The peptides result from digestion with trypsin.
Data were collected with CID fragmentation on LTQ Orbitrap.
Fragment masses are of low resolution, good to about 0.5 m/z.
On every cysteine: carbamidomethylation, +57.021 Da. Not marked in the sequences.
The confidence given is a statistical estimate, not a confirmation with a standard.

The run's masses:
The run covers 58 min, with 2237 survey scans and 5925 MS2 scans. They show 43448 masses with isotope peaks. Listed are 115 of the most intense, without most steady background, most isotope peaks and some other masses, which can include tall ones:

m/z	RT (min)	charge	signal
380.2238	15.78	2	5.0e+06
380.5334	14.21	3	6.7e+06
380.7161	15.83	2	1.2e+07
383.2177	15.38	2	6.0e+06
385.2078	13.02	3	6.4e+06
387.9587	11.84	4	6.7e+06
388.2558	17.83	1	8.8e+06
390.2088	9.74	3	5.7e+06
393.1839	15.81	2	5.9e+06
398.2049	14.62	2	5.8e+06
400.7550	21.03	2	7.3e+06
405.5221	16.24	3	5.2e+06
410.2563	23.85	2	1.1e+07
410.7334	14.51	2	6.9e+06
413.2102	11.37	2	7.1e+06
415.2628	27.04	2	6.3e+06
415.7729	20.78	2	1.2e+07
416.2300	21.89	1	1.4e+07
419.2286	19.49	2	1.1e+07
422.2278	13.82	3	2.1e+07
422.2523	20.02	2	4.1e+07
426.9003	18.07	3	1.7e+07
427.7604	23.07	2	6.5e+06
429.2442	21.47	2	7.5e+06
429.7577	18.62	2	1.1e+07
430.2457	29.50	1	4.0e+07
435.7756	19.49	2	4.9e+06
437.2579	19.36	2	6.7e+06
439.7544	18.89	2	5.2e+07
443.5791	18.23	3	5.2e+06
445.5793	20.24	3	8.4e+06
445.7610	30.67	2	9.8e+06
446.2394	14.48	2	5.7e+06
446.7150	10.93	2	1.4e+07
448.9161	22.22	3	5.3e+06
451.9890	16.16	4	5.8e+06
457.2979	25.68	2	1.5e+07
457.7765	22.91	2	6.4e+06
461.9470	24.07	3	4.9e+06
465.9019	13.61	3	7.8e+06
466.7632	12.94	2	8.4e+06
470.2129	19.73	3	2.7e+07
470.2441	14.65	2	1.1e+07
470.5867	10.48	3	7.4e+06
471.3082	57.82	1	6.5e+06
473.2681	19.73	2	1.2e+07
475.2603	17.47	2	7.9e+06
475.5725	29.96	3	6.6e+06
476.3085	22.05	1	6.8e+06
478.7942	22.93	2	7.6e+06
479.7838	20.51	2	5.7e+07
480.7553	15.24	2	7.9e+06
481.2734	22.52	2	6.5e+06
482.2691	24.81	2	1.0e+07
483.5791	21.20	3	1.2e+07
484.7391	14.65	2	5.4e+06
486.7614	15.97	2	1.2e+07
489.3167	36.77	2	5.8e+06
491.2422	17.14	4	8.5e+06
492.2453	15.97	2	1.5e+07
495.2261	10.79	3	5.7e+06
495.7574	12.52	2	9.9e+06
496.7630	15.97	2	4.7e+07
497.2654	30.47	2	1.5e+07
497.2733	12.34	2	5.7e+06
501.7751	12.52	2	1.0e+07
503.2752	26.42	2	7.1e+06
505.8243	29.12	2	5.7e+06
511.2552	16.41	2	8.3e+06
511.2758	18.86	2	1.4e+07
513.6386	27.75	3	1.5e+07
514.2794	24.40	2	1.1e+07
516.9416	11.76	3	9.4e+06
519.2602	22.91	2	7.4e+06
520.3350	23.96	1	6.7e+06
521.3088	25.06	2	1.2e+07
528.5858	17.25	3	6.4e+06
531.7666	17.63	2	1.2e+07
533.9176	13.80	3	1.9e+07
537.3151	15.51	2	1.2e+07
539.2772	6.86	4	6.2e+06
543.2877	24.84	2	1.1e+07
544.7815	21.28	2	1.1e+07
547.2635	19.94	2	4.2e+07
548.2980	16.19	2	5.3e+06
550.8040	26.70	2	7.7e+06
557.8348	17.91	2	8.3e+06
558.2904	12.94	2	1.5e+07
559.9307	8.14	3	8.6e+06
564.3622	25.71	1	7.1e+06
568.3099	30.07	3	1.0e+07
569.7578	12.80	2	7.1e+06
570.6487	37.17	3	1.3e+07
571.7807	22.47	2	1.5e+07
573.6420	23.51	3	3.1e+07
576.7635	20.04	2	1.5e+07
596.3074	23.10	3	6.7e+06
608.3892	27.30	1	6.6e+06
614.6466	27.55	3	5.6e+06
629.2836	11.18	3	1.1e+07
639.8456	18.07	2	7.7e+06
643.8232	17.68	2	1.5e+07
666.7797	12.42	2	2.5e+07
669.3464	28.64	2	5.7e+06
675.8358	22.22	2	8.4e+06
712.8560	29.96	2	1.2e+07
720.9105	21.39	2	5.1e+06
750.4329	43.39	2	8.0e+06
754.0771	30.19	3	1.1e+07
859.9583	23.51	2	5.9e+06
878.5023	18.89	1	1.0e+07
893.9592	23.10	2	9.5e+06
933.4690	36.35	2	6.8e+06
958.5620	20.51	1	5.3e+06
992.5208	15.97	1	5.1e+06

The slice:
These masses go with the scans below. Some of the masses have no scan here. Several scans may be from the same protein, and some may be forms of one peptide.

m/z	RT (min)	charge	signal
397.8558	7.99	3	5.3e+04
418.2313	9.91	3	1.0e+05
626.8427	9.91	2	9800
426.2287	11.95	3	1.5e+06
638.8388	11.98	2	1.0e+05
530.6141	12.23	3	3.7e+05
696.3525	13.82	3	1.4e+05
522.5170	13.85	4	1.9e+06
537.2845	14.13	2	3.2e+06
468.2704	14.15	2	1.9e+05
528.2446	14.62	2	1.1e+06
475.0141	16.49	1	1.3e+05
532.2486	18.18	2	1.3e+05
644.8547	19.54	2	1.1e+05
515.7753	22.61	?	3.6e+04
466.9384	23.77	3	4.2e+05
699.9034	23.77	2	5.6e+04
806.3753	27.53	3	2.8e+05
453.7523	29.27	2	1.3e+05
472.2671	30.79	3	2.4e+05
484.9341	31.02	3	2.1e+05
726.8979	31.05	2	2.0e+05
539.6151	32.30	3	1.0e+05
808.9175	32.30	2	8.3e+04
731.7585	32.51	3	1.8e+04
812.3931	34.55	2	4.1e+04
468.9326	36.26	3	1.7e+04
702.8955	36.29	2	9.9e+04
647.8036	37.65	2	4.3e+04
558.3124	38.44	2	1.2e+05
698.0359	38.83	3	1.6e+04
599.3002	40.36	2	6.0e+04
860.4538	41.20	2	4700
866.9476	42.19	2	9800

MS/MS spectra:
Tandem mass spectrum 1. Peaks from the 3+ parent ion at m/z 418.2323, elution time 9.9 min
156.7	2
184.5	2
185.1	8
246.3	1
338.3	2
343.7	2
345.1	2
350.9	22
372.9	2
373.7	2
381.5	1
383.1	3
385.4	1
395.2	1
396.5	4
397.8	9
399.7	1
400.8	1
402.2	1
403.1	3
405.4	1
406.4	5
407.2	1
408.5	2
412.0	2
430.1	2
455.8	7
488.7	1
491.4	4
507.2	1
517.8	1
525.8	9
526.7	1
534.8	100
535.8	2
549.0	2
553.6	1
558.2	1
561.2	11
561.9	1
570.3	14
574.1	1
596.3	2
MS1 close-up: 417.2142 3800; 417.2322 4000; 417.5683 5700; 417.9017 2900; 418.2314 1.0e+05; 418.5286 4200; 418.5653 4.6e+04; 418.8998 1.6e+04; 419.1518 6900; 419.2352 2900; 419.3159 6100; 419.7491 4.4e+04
Assigned peaks:
y8^2	455.8
y9^2 +A	491.4
y11^2 +SA	570.3
y11-18^2	561.2
Match: LSAASHQQALAR
Conf.: very high, 98%

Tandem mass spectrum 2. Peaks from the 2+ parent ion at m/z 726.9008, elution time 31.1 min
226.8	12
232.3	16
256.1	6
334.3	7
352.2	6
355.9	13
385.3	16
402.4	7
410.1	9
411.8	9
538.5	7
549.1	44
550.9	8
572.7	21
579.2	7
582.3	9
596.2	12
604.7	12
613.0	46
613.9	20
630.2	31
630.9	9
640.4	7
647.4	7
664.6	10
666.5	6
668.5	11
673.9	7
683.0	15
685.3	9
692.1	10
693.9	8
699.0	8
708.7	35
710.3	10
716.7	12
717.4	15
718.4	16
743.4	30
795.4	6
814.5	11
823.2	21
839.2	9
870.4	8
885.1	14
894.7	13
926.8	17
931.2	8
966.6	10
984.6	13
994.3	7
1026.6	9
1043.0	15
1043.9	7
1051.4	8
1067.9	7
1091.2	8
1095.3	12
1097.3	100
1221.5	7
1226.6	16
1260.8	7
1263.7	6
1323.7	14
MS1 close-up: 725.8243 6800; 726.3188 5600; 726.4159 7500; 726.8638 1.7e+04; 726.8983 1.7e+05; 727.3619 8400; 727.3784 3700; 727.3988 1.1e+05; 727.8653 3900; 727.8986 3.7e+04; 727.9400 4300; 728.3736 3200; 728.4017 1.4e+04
Assigned peaks:
y7	630.2
y8 +L	743.4
y10 +AA	885.1
y12 +PD	1097.3
y12^2	549.1
y13 +E	1226.6
b2 +IL	226.8
b3 +E	355.9
b7	710.3
b8 +L	823.2
b10 +GN	994.3
b11 +G	1051.4
b13 +GL	1221.5
y13-18^2	604.7
b7-18	692.1
b12-17	1091.2
Match: ILEPDAALGNGGLGR
Conf.: very high, 99%

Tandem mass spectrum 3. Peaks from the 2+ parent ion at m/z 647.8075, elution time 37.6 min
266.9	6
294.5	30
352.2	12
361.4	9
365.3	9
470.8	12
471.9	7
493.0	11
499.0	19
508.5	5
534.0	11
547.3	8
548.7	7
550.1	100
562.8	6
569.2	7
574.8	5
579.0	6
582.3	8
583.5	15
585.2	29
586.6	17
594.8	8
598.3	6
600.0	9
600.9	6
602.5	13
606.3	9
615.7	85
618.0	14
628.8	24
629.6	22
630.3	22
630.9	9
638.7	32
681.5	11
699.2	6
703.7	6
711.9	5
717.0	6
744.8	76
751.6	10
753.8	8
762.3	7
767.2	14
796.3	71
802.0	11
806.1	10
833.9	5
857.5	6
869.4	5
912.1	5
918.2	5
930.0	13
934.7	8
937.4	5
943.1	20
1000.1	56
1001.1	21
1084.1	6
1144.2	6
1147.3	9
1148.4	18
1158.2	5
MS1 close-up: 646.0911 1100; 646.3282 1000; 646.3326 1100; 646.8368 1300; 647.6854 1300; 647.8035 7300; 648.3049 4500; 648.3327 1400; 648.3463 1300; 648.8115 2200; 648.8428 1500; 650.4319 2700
Assigned peaks:
y4	493.0
y5 +G	550.1
y7 +FV	796.3
y8 +F	943.1
y9 +G	1000.1
y10 +F	1147.3
b4	499.0
b7 +FVG	802.0
b10 +QAM[Oxidation]	1148.4
b8-18	912.1
a2	266.9
parent-18^2	638.7
y9 isotope	1001.1
Match: M[Oxidation]FGFFVGQAM[Oxidation]K
Conf.: very high, 99%

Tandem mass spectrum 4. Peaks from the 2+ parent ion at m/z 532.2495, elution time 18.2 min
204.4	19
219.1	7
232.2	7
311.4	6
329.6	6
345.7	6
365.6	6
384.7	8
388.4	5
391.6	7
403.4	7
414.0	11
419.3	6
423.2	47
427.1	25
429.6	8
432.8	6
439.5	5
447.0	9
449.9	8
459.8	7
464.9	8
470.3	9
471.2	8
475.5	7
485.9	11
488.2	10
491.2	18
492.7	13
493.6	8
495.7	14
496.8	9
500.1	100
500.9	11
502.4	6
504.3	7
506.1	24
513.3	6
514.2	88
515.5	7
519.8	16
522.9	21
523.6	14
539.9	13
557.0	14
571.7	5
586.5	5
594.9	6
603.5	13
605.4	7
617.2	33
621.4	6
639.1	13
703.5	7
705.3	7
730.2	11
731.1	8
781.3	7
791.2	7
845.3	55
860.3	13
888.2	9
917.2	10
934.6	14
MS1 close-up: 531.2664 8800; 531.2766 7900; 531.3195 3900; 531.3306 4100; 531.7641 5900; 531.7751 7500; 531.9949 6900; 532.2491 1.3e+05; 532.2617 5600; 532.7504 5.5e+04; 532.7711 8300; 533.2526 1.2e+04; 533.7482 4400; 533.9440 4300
Assigned peaks:
y4	470.3
y5 +M[Oxidation]	617.2
y6 +L	730.2
y6^2	365.6
y7 +D	845.3
y7^2	423.2
b2 +AF	219.1
b4 +DL	447.0
b7 +M[Oxidation]HE	860.3
b8 +G	917.2
Match: AFDLM[Oxidation]HEGK
Conf.: very high, 99%

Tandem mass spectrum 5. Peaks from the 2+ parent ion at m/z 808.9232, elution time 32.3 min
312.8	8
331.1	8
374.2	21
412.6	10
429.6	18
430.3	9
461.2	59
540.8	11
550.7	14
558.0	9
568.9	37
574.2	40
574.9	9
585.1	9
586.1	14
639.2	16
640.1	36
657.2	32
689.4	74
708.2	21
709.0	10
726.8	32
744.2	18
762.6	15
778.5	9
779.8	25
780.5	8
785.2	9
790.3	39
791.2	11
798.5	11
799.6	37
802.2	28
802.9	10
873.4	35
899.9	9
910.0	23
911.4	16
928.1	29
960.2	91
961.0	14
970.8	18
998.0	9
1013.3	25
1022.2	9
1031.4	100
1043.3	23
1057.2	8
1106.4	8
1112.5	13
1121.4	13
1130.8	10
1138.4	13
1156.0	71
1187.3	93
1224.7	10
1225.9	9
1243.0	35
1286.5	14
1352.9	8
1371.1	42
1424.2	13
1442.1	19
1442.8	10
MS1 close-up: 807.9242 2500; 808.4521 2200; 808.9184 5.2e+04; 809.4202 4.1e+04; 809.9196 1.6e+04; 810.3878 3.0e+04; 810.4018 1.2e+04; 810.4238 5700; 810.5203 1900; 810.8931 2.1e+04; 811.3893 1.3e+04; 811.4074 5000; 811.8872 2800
Assigned peaks:
y4	461.2
y5 +L	574.2
y6 +D	689.4
y7 +L	802.2
y8 +A	873.4
y9 +S	960.2
y10 +A	1031.4
y12 +GV	1187.3
y13 +V	1286.5
y14^2 +E	708.2
b3 +SNE	331.1
b6 +VGV	586.1
b7 +A	657.2
b8 +S	744.2
b11 +ALD	1043.3
y7-17	785.2
y10-18	1013.3
y11-18	1112.5
b7-18	639.2
b7-17	640.1
b10-17	911.4
b12-18	1138.4
a6	558.0
parent-18^2	799.6
Match: SNEVGVASALDLAQSR
Conf.: very high, 99%

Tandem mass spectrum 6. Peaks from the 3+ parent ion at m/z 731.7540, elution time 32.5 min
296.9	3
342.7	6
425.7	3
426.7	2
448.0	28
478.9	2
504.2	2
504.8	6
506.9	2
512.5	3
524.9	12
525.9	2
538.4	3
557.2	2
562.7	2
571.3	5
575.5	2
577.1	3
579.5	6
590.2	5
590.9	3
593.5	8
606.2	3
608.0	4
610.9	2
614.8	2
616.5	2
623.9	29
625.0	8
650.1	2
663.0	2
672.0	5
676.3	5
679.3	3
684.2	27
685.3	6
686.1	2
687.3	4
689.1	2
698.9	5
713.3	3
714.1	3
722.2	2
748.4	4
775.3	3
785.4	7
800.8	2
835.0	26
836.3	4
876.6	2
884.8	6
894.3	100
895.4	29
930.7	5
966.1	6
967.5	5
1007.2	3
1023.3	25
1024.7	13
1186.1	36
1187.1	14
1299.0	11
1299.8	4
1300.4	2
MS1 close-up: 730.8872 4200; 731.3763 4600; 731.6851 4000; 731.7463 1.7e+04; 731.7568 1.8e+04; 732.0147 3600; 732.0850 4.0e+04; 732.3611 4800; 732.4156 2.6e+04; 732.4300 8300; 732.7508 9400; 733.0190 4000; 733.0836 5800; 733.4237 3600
Assigned peaks:
y7	684.2
y9 +PL	894.3
y10 +I	1007.2
y10^2	504.2
y15^2	785.4
y16^2 +V	835.0
b3 +[Gln->pyro-Glu]-QGQ	296.9
b4 +E	425.7
b5 +V	524.9
b6 +V	623.9
b9 +VKD	966.1
b10 +G	1023.3
b11 +Y	1186.1
b11^2	593.5
b5-18	506.9
y9^2 or y13^3	448.0
b5 isotope	525.9
b6 isotope	625.0
y7 isotope	685.3
y9 isotope	895.4
b11 isotope	1187.1
Match: [Gln->pyro-Glu]-QGQEVVVKDGYIPLPAKVAAK
Conf.: very high, 99%

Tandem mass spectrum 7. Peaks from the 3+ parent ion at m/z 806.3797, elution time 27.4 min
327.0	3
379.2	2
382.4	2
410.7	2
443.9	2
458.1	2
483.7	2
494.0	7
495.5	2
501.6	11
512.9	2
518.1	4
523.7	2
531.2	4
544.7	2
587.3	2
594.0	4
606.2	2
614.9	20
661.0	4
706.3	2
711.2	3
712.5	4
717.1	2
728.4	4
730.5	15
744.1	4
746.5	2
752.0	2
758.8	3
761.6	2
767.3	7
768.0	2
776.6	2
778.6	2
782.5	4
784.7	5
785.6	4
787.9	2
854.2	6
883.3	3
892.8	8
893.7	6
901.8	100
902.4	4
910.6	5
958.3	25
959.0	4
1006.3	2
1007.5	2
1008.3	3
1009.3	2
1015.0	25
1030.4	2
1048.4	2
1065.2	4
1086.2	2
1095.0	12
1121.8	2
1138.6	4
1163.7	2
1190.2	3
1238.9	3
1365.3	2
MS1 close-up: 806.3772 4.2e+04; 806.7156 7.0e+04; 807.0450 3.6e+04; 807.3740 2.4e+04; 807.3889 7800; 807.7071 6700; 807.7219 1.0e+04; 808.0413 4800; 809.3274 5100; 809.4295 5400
Assigned peaks:
y7	782.5
y18^2	901.8
y19^2 +I	958.3
y20^2 +L	1015.0
y21^2 +C	1095.0
y21^3	730.5
b6	712.5
Match: DICLIPSSAHGTNPATANM[Dioxidation]AGMR
Conf.: low, 45%
Runners-up: DICLIPSSAHGTNPATANMAGM[Dioxidation]R (low, 40%)

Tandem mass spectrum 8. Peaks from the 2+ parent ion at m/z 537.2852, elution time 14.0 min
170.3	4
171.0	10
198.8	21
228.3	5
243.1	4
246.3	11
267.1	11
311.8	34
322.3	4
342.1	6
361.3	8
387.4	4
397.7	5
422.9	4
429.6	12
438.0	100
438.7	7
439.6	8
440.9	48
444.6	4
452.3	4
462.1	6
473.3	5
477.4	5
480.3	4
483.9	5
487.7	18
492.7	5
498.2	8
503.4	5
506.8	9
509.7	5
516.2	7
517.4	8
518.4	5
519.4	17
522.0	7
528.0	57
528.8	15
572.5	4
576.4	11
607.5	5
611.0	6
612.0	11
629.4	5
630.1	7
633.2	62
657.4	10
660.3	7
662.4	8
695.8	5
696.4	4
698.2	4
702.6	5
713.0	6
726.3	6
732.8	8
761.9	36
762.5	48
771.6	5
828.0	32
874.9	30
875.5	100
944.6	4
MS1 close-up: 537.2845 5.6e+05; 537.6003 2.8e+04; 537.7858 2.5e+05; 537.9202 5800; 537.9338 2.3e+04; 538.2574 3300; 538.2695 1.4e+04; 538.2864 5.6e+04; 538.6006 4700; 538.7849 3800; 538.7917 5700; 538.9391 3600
Assigned peaks: no assignments
Match: none found

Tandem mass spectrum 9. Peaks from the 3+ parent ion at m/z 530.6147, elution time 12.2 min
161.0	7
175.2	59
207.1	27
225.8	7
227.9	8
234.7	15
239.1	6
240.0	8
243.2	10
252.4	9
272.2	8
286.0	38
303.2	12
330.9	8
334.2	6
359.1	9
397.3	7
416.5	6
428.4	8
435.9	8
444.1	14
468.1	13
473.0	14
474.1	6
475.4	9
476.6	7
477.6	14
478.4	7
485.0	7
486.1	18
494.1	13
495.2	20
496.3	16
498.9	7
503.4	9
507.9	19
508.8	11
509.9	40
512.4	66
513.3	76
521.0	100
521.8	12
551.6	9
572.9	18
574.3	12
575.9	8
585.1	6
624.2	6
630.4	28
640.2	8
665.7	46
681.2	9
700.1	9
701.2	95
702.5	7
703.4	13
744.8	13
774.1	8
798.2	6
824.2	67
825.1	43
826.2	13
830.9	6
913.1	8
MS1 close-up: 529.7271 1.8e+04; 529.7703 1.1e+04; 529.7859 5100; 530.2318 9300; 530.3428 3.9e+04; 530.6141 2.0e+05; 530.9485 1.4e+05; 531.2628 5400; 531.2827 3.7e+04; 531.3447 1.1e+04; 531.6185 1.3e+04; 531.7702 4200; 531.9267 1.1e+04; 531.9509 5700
Assigned peaks:
y1 +R	175.2
y11^2	572.9
y12^2 +D	630.4
y13^2 +A	665.7
y14^2 +A	701.2
y14^3	468.1
y15^2 +S	744.8
b11^2	551.6
a2	161.0
a4	303.2
Match: TSAADSVQVKNGGTVR
Conf.: moderate, 75%

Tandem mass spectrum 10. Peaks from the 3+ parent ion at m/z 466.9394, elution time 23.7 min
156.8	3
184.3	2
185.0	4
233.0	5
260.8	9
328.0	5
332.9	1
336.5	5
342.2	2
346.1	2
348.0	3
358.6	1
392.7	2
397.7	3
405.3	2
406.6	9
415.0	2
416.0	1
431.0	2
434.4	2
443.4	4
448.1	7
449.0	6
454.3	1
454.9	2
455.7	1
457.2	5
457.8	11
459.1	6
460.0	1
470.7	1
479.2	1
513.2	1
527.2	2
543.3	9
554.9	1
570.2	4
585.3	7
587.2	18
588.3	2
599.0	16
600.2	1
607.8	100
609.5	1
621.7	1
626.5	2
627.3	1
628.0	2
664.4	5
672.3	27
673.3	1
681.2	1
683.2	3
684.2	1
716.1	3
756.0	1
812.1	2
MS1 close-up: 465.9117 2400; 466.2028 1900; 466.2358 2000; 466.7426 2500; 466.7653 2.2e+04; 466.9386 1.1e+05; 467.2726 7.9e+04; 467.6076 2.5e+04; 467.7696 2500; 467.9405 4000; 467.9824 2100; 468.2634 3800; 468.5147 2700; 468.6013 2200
Assigned peaks:
y3 +QAK	346.1
y4 +L	459.1
y5 +Q	587.2
y6 +E	716.1
y9^2 +KQL	543.3
y10^2 +E	607.8
y11^2 +L	664.4
b2 +AL	185.0
b6	683.2
y3-18	328.0
y10-18^2	599.0
b7-18^2	397.7
y4 isotope	460.0
y5 isotope	588.3
b6 isotope	684.2
Match: ALEKQLEQLQAK
Conf.: very high, 99%

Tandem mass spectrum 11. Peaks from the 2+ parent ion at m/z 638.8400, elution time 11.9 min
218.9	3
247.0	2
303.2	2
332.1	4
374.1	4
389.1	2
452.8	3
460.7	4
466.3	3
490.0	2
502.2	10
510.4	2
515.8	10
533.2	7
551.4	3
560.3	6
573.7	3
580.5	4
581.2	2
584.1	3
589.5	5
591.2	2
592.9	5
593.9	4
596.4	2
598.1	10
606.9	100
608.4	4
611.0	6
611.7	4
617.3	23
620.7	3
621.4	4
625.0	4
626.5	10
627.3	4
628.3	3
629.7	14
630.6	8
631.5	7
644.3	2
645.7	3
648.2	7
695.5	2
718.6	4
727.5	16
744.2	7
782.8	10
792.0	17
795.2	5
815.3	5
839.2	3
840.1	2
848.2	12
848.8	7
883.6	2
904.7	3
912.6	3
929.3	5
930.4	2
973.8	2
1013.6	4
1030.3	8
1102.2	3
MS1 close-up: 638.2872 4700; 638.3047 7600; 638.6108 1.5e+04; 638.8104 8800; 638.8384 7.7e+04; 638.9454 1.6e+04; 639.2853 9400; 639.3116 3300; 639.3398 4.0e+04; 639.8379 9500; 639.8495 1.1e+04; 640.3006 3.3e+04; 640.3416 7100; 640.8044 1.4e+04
Assigned peaks:
y2 +QR	303.2
y3 +A	374.1
y4 +K	502.2
y6 +IE	744.2
y7 +A	815.3
y8 +N	929.3
y9 +T	1030.3
y9^2	515.8
b2 +M[Oxidation]V	247.0
b5 +TNA	533.2
a2	218.9
parent-18^2	629.7
y8 isotope	930.4
Match: M[Oxidation]VTNAIEKAQR
Conf.: very high, 99%

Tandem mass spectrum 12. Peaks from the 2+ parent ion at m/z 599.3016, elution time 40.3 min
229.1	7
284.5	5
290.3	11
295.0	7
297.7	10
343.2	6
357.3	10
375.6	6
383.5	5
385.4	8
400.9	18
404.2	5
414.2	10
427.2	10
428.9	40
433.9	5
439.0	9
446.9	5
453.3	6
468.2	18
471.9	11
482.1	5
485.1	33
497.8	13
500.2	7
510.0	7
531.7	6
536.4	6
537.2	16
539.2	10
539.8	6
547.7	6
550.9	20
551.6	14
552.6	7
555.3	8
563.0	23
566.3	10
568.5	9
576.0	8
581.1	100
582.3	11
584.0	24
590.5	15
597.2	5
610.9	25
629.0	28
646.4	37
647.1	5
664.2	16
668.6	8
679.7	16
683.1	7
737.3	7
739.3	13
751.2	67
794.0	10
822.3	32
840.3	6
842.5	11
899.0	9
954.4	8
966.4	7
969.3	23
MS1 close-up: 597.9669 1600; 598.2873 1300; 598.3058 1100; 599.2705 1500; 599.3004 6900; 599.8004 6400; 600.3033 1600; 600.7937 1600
Assigned peaks:
y3 +NDR	404.2
y5 +LF	664.2
y6 +S	751.2
y7 +A	822.3
y8 +F	969.3
y8^2	485.1
b2 +EV	229.1
b4-18	428.9
Match: EVFASLFNDR
Conf.: high, 95%

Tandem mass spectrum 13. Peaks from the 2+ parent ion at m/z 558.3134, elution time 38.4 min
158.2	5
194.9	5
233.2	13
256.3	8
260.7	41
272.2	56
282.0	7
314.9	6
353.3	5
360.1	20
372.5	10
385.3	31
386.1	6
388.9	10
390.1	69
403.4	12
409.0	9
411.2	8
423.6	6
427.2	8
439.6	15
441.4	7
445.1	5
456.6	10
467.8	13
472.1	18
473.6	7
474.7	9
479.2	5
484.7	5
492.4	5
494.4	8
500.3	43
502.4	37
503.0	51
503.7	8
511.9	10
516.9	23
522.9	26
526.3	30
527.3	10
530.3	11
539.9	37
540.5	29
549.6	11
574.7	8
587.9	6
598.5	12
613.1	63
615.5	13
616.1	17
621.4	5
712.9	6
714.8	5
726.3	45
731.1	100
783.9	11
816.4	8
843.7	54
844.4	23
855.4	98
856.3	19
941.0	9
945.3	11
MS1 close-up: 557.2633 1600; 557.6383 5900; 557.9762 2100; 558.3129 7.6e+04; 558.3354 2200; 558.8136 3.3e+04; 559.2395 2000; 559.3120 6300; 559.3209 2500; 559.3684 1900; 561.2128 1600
Assigned peaks:
y2 +PR	272.2
y3 +I	385.3
y4 +D	500.3
y5 +L	613.1
y6 +I	726.3
y7 +E	855.4
y8^2 +L	484.7
b3 +M[Oxidation]LE	390.1
b4 +I	503.0
b5 +L	616.1
b6 +D	731.1
b7 +I	844.4
a2	233.2
a7	816.4
y3 isotope	386.1
y7 isotope	856.3
Match: M[Oxidation]LEILDIPR
Conf.: very high, 99%

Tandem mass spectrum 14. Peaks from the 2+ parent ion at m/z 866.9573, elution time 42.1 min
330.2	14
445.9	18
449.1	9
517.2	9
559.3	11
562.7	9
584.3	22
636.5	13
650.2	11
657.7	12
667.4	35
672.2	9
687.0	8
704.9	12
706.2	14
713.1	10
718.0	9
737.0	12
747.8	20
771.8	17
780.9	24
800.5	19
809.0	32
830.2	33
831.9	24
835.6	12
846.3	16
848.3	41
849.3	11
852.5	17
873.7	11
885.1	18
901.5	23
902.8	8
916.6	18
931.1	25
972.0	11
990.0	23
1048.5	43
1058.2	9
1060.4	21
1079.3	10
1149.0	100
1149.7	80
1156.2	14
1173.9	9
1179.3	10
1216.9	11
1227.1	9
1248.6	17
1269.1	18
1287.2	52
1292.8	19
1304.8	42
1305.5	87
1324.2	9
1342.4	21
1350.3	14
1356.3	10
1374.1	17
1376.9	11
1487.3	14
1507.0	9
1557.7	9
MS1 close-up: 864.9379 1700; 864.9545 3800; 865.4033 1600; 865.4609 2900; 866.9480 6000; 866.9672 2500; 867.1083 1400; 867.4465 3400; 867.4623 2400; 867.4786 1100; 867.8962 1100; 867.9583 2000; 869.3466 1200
Assigned peaks:
y4	445.9
y5 +L	559.3
y6 +L	672.2
y8 +SA	830.2
y9 +A	901.5
y10 +M[Oxidation]	1048.5
y12 +VT	1248.6
y13 +G	1305.5
y16^2 +PSA	780.9
y17^2 +G	809.0
b9	831.9
b11 +AS	990.0
b14 +ALL	1287.2
b16 +SL	1487.3
b10-18	885.1
b13-18	1156.2
b15-18	1356.3
Match: DGPSAGVTM[Oxidation]ASALLSLAR
Conf.: very high, 99%

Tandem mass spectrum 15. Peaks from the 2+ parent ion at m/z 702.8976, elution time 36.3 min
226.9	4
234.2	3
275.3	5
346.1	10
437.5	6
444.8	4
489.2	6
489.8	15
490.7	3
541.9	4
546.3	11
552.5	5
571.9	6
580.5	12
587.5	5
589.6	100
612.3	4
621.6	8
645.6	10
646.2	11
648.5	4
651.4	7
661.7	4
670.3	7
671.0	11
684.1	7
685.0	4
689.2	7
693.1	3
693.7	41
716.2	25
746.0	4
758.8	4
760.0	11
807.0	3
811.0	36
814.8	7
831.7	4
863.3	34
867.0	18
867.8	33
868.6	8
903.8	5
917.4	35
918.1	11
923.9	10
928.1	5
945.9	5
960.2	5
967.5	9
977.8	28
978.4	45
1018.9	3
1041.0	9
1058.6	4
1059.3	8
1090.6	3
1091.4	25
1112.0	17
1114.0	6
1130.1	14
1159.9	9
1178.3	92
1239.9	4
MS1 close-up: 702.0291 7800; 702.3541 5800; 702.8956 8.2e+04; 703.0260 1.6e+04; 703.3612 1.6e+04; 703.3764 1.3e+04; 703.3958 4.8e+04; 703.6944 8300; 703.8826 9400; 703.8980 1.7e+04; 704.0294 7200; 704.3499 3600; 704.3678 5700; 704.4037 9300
Assigned peaks:
y4	346.1
y9	863.3
y10 +D	978.4
y10^2	489.8
y11 +L	1091.4
y11^2	546.3
y12 +S	1178.3
y12^2	589.6
y13^2 +L	646.2
b2 +LL	226.9
b10	1059.3
parent-18^2	693.7
Match: LLSLDM[Dioxidation]GALIAGAK
Conf.: high, 90%

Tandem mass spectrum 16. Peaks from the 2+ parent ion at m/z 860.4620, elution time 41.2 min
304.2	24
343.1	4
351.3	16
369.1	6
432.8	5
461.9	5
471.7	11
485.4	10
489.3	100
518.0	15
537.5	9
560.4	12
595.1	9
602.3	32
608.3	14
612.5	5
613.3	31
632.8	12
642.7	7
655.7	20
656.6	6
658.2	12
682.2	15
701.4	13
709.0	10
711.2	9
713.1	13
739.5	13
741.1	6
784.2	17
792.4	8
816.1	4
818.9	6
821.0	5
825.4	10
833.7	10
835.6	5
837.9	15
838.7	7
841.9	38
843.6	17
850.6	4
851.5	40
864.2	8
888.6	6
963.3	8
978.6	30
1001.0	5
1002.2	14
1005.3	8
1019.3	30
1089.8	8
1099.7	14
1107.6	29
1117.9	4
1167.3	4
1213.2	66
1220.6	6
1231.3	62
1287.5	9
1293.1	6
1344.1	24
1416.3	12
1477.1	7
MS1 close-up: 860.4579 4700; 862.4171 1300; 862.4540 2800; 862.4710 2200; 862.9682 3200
Assigned peaks:
y2 +ER	304.2
y4 +GQ	489.3
y5 +I	602.3
y6 +V	701.4
y7^2 +Y	432.8
y9 +DQ	1107.6
y10 +L	1220.6
y13^2 +SGI	739.5
b6	613.3
b4-18	369.1
parent-18^2	851.5
Match: EISGILDQYVIGQER
Conf.: high, 85%

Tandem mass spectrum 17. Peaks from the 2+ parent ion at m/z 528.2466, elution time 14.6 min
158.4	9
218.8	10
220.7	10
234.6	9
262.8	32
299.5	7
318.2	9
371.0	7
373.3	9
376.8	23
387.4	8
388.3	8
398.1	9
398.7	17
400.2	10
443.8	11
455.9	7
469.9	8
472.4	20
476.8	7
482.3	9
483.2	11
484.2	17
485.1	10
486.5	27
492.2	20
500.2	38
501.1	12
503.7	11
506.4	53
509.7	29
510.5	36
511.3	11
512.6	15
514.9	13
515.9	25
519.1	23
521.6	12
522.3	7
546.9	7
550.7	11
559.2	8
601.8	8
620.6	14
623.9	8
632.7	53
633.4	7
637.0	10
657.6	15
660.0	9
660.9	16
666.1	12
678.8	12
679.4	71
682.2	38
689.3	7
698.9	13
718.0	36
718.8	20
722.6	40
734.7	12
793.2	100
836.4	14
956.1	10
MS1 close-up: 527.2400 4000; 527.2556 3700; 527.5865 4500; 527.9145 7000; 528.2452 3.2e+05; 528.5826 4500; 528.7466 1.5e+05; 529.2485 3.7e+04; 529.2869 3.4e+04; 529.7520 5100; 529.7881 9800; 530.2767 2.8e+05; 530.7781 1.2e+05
Assigned peaks: no assignments
Match: not identified

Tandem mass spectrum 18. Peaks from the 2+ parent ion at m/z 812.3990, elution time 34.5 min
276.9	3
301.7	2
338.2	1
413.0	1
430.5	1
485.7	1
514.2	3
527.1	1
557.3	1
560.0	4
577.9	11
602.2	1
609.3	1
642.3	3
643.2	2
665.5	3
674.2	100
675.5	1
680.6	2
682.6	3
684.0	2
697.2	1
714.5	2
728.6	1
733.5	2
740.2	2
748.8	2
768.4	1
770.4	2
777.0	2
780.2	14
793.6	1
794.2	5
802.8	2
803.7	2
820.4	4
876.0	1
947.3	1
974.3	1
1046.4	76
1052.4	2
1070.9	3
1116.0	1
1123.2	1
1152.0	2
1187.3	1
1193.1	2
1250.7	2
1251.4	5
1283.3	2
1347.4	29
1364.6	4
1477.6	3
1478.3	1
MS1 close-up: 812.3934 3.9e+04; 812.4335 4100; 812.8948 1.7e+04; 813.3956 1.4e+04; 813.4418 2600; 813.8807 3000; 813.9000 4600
Assigned peaks:
y6	733.5
y7 +S	820.4
y9 +PE	1046.4
y11 +GM[Oxidation]	1250.7
y12^2 +P	674.2
b2 +M[Oxidation]E	276.9
b5 +PGM[Oxidation]	577.9
b11	1251.4
b12 +L	1364.6
b13 +I	1477.6
y12-18^2	665.5
b5-18	560.0
y12 or b12-17	1347.4
Match: M[Oxidation]EPGM[Oxidation]PESFNVLIK
Conf.: very high, 99%

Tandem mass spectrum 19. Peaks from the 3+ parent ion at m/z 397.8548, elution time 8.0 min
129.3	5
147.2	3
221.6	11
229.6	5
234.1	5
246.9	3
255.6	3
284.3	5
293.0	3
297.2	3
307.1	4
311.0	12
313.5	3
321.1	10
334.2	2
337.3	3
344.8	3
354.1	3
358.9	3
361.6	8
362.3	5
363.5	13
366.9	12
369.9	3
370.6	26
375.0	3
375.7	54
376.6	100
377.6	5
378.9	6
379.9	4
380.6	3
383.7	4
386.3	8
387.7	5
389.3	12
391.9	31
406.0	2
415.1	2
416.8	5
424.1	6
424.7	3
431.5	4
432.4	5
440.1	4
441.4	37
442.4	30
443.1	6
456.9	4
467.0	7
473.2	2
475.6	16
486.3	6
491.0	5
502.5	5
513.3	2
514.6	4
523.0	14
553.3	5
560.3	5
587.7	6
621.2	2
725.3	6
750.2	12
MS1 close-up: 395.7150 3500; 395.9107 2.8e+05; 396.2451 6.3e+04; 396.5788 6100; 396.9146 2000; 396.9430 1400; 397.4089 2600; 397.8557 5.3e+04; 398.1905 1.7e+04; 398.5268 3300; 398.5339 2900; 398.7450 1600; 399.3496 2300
Assigned peaks:
y4^2	221.6
y7 +PGE	725.3
y7^2	363.5
y8^2 +R	441.4
b2 +M[Oxidation]M[Dioxidation]	311.0
b3 +R	467.0
b5 +PG	621.2
b6 +E	750.2
b6^2	375.7
b6-18^2 or b6-17^2	366.9
b9^2 or y9^2	523.0
parent-18^3	391.9
Match: M[Oxidation]M[Dioxidation]RPGEPPTK
Conf.: high, 90%

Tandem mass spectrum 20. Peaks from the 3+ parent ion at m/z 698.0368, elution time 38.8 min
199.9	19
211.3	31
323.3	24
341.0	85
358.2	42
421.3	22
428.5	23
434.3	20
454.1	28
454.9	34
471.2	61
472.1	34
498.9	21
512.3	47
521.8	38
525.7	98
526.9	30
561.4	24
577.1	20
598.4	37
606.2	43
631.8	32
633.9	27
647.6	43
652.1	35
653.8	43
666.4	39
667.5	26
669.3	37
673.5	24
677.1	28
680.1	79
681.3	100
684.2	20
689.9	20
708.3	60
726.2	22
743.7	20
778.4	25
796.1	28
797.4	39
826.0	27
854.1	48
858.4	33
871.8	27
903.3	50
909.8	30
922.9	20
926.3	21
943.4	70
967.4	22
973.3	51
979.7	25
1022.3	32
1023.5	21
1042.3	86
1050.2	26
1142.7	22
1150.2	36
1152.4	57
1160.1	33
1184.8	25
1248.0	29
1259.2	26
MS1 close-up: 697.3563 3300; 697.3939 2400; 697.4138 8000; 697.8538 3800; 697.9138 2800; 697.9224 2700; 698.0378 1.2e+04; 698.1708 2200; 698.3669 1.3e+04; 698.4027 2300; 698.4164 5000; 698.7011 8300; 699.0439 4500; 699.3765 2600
Assigned peaks:
y4	434.3
y6 +TA	606.2
y7 +A	677.1
y10^2 +PYI	525.7
y12^2 +LV	631.8
b8	943.4
b9 +V	1042.3
b9^2	521.8
b11^2 +PY	652.1
b12^2 +I	708.3
b13^2 +A	743.7
b16^2 +TAG	858.4
b17^2 +E	922.9
b18^2 +T	973.3
y13-18^2	673.5
b10-18^2	561.4
Match: AM[Oxidation]LM[Oxidation]HLTLVPYIATAGETK
Conf.: very high, 99%

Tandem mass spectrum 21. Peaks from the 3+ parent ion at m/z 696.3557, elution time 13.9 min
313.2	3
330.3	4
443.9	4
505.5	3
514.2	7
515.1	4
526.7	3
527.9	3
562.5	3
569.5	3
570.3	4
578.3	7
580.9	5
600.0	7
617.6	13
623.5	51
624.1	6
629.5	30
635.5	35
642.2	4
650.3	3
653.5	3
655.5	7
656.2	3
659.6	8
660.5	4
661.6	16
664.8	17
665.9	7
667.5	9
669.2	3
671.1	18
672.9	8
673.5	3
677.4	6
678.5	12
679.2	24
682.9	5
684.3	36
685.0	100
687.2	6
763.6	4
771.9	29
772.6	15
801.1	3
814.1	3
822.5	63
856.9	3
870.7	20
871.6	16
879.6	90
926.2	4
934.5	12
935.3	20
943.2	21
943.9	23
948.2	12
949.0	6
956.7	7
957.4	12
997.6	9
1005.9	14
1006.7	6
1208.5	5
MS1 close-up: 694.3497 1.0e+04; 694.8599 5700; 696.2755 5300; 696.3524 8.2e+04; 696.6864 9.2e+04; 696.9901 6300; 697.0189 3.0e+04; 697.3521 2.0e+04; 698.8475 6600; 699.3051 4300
Assigned peaks:
y10^2	578.3
y11^2 +N	635.5
y13^2 +CI	771.9
y14^2 +T	822.5
y15^2 +N	879.6
y16^2 +Q	943.9
y16^3	629.5
y17^3 +N	667.5
b17^2	957.4
y16-18^2	934.5
y16-18^3	623.5
b3-17	313.2
b6-18	687.2
b17-18^2	948.2
y15-18^2 or b15^2	870.7
Match: SNQNTCINQRPLVSKGDR
Conf.: very high, 99%

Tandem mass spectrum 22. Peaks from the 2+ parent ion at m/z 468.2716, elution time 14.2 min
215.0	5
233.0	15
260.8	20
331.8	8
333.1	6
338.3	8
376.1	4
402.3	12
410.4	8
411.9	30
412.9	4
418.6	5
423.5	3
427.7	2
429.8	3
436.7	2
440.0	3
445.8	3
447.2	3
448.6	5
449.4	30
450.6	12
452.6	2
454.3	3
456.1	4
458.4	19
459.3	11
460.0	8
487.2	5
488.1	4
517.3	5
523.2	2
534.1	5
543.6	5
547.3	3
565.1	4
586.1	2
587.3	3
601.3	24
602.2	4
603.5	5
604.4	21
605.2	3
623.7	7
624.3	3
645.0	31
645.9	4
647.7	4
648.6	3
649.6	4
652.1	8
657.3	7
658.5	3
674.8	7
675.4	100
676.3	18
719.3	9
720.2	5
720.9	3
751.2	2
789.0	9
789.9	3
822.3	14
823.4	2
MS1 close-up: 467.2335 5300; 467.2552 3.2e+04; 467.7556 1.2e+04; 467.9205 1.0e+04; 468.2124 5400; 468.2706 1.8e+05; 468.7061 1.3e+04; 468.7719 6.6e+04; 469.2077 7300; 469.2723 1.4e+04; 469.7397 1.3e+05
Assigned peaks:
y3 +RVK	402.3
y4 +D	517.3
y5 +S	604.4
y6 +A	675.4
y7 +F	822.3
y7^2	411.9
b2 +IF	260.8
b5 +ASD	534.1
y6-18	657.3
a2	233.0
y6-18 isotope	658.5
y6 isotope	676.3
y7 isotope	823.4
Match: IFASDRVK
Conf.: high, 90%

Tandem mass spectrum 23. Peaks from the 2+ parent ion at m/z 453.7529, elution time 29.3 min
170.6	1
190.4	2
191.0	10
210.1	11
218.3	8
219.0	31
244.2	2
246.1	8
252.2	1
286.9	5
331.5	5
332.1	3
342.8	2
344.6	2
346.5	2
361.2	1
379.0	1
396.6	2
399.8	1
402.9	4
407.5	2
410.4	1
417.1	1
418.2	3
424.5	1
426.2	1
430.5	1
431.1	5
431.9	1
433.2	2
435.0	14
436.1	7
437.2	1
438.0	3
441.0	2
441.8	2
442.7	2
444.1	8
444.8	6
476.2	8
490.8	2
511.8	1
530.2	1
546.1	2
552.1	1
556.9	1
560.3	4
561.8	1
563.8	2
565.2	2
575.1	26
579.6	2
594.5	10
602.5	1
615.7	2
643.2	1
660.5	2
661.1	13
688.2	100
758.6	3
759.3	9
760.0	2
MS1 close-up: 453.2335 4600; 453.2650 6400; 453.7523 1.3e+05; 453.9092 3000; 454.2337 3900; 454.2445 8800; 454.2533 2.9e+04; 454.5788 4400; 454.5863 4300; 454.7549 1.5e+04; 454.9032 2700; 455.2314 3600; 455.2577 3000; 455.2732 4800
Assigned peaks:
y2 +VK	246.1
y4 +DD	476.2
y5 +V	575.1
y6 +L	688.2
y6^2	344.6
y7 +A	759.3
b2 +FA	219.0
b3 +L	332.1
b4 +V	431.1
b5 +D	546.1
b6 +D	661.1
a2	191.0
parent-18^2	444.8
b4 isotope	431.9
Match: FALVDDVK
Conf.: very high, 99%

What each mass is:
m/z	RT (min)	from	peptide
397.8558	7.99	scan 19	M[Oxidation]M[Dioxidation]RPGEPPTK
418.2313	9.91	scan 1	LSAASHQQALAR
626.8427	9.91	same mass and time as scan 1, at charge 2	LSAASHQQALAR
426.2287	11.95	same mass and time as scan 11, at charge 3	M[Oxidation]VTNAIEKAQR
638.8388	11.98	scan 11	M[Oxidation]VTNAIEKAQR
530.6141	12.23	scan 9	TSAADSVQVKNGGTVR (uncertain)
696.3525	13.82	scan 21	SNQNTCINQRPLVSKGDR
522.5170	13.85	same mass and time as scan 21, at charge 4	SNQNTCINQRPLVSKGDR
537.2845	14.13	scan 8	unlabelled
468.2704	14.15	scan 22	IFASDRVK
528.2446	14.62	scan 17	unlabelled
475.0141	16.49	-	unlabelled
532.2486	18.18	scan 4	AFDLM[Oxidation]HEGK
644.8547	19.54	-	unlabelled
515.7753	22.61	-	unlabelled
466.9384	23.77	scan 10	ALEKQLEQLQAK
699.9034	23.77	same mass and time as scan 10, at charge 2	ALEKQLEQLQAK
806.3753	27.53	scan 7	DICLIPSSAHGTNPATANM[Dioxidation]AGMR (site uncertain)
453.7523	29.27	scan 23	FALVDDVK
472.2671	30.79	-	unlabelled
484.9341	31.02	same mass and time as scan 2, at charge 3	ILEPDAALGNGGLGR
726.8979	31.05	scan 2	ILEPDAALGNGGLGR
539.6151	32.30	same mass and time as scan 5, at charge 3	SNEVGVASALDLAQSR
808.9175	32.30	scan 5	SNEVGVASALDLAQSR
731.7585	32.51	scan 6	[Gln->pyro-Glu]-QGQEVVVKDGYIPLPAKVAAK
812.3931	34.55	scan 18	M[Oxidation]EPGM[Oxidation]PESFNVLIK
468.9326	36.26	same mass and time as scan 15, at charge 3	LLSLDM[Dioxidation]GALIAGAK
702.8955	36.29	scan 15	LLSLDM[Dioxidation]GALIAGAK
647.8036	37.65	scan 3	M[Oxidation]FGFFVGQAM[Oxidation]K
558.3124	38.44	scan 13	M[Oxidation]LEILDIPR
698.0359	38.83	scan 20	AM[Oxidation]LM[Oxidation]HLTLVPYIATAGETK
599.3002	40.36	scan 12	EVFASLFNDR
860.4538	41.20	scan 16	EISGILDQYVIGQER
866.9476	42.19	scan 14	DGPSAGVTM[Oxidation]ASALLSLAR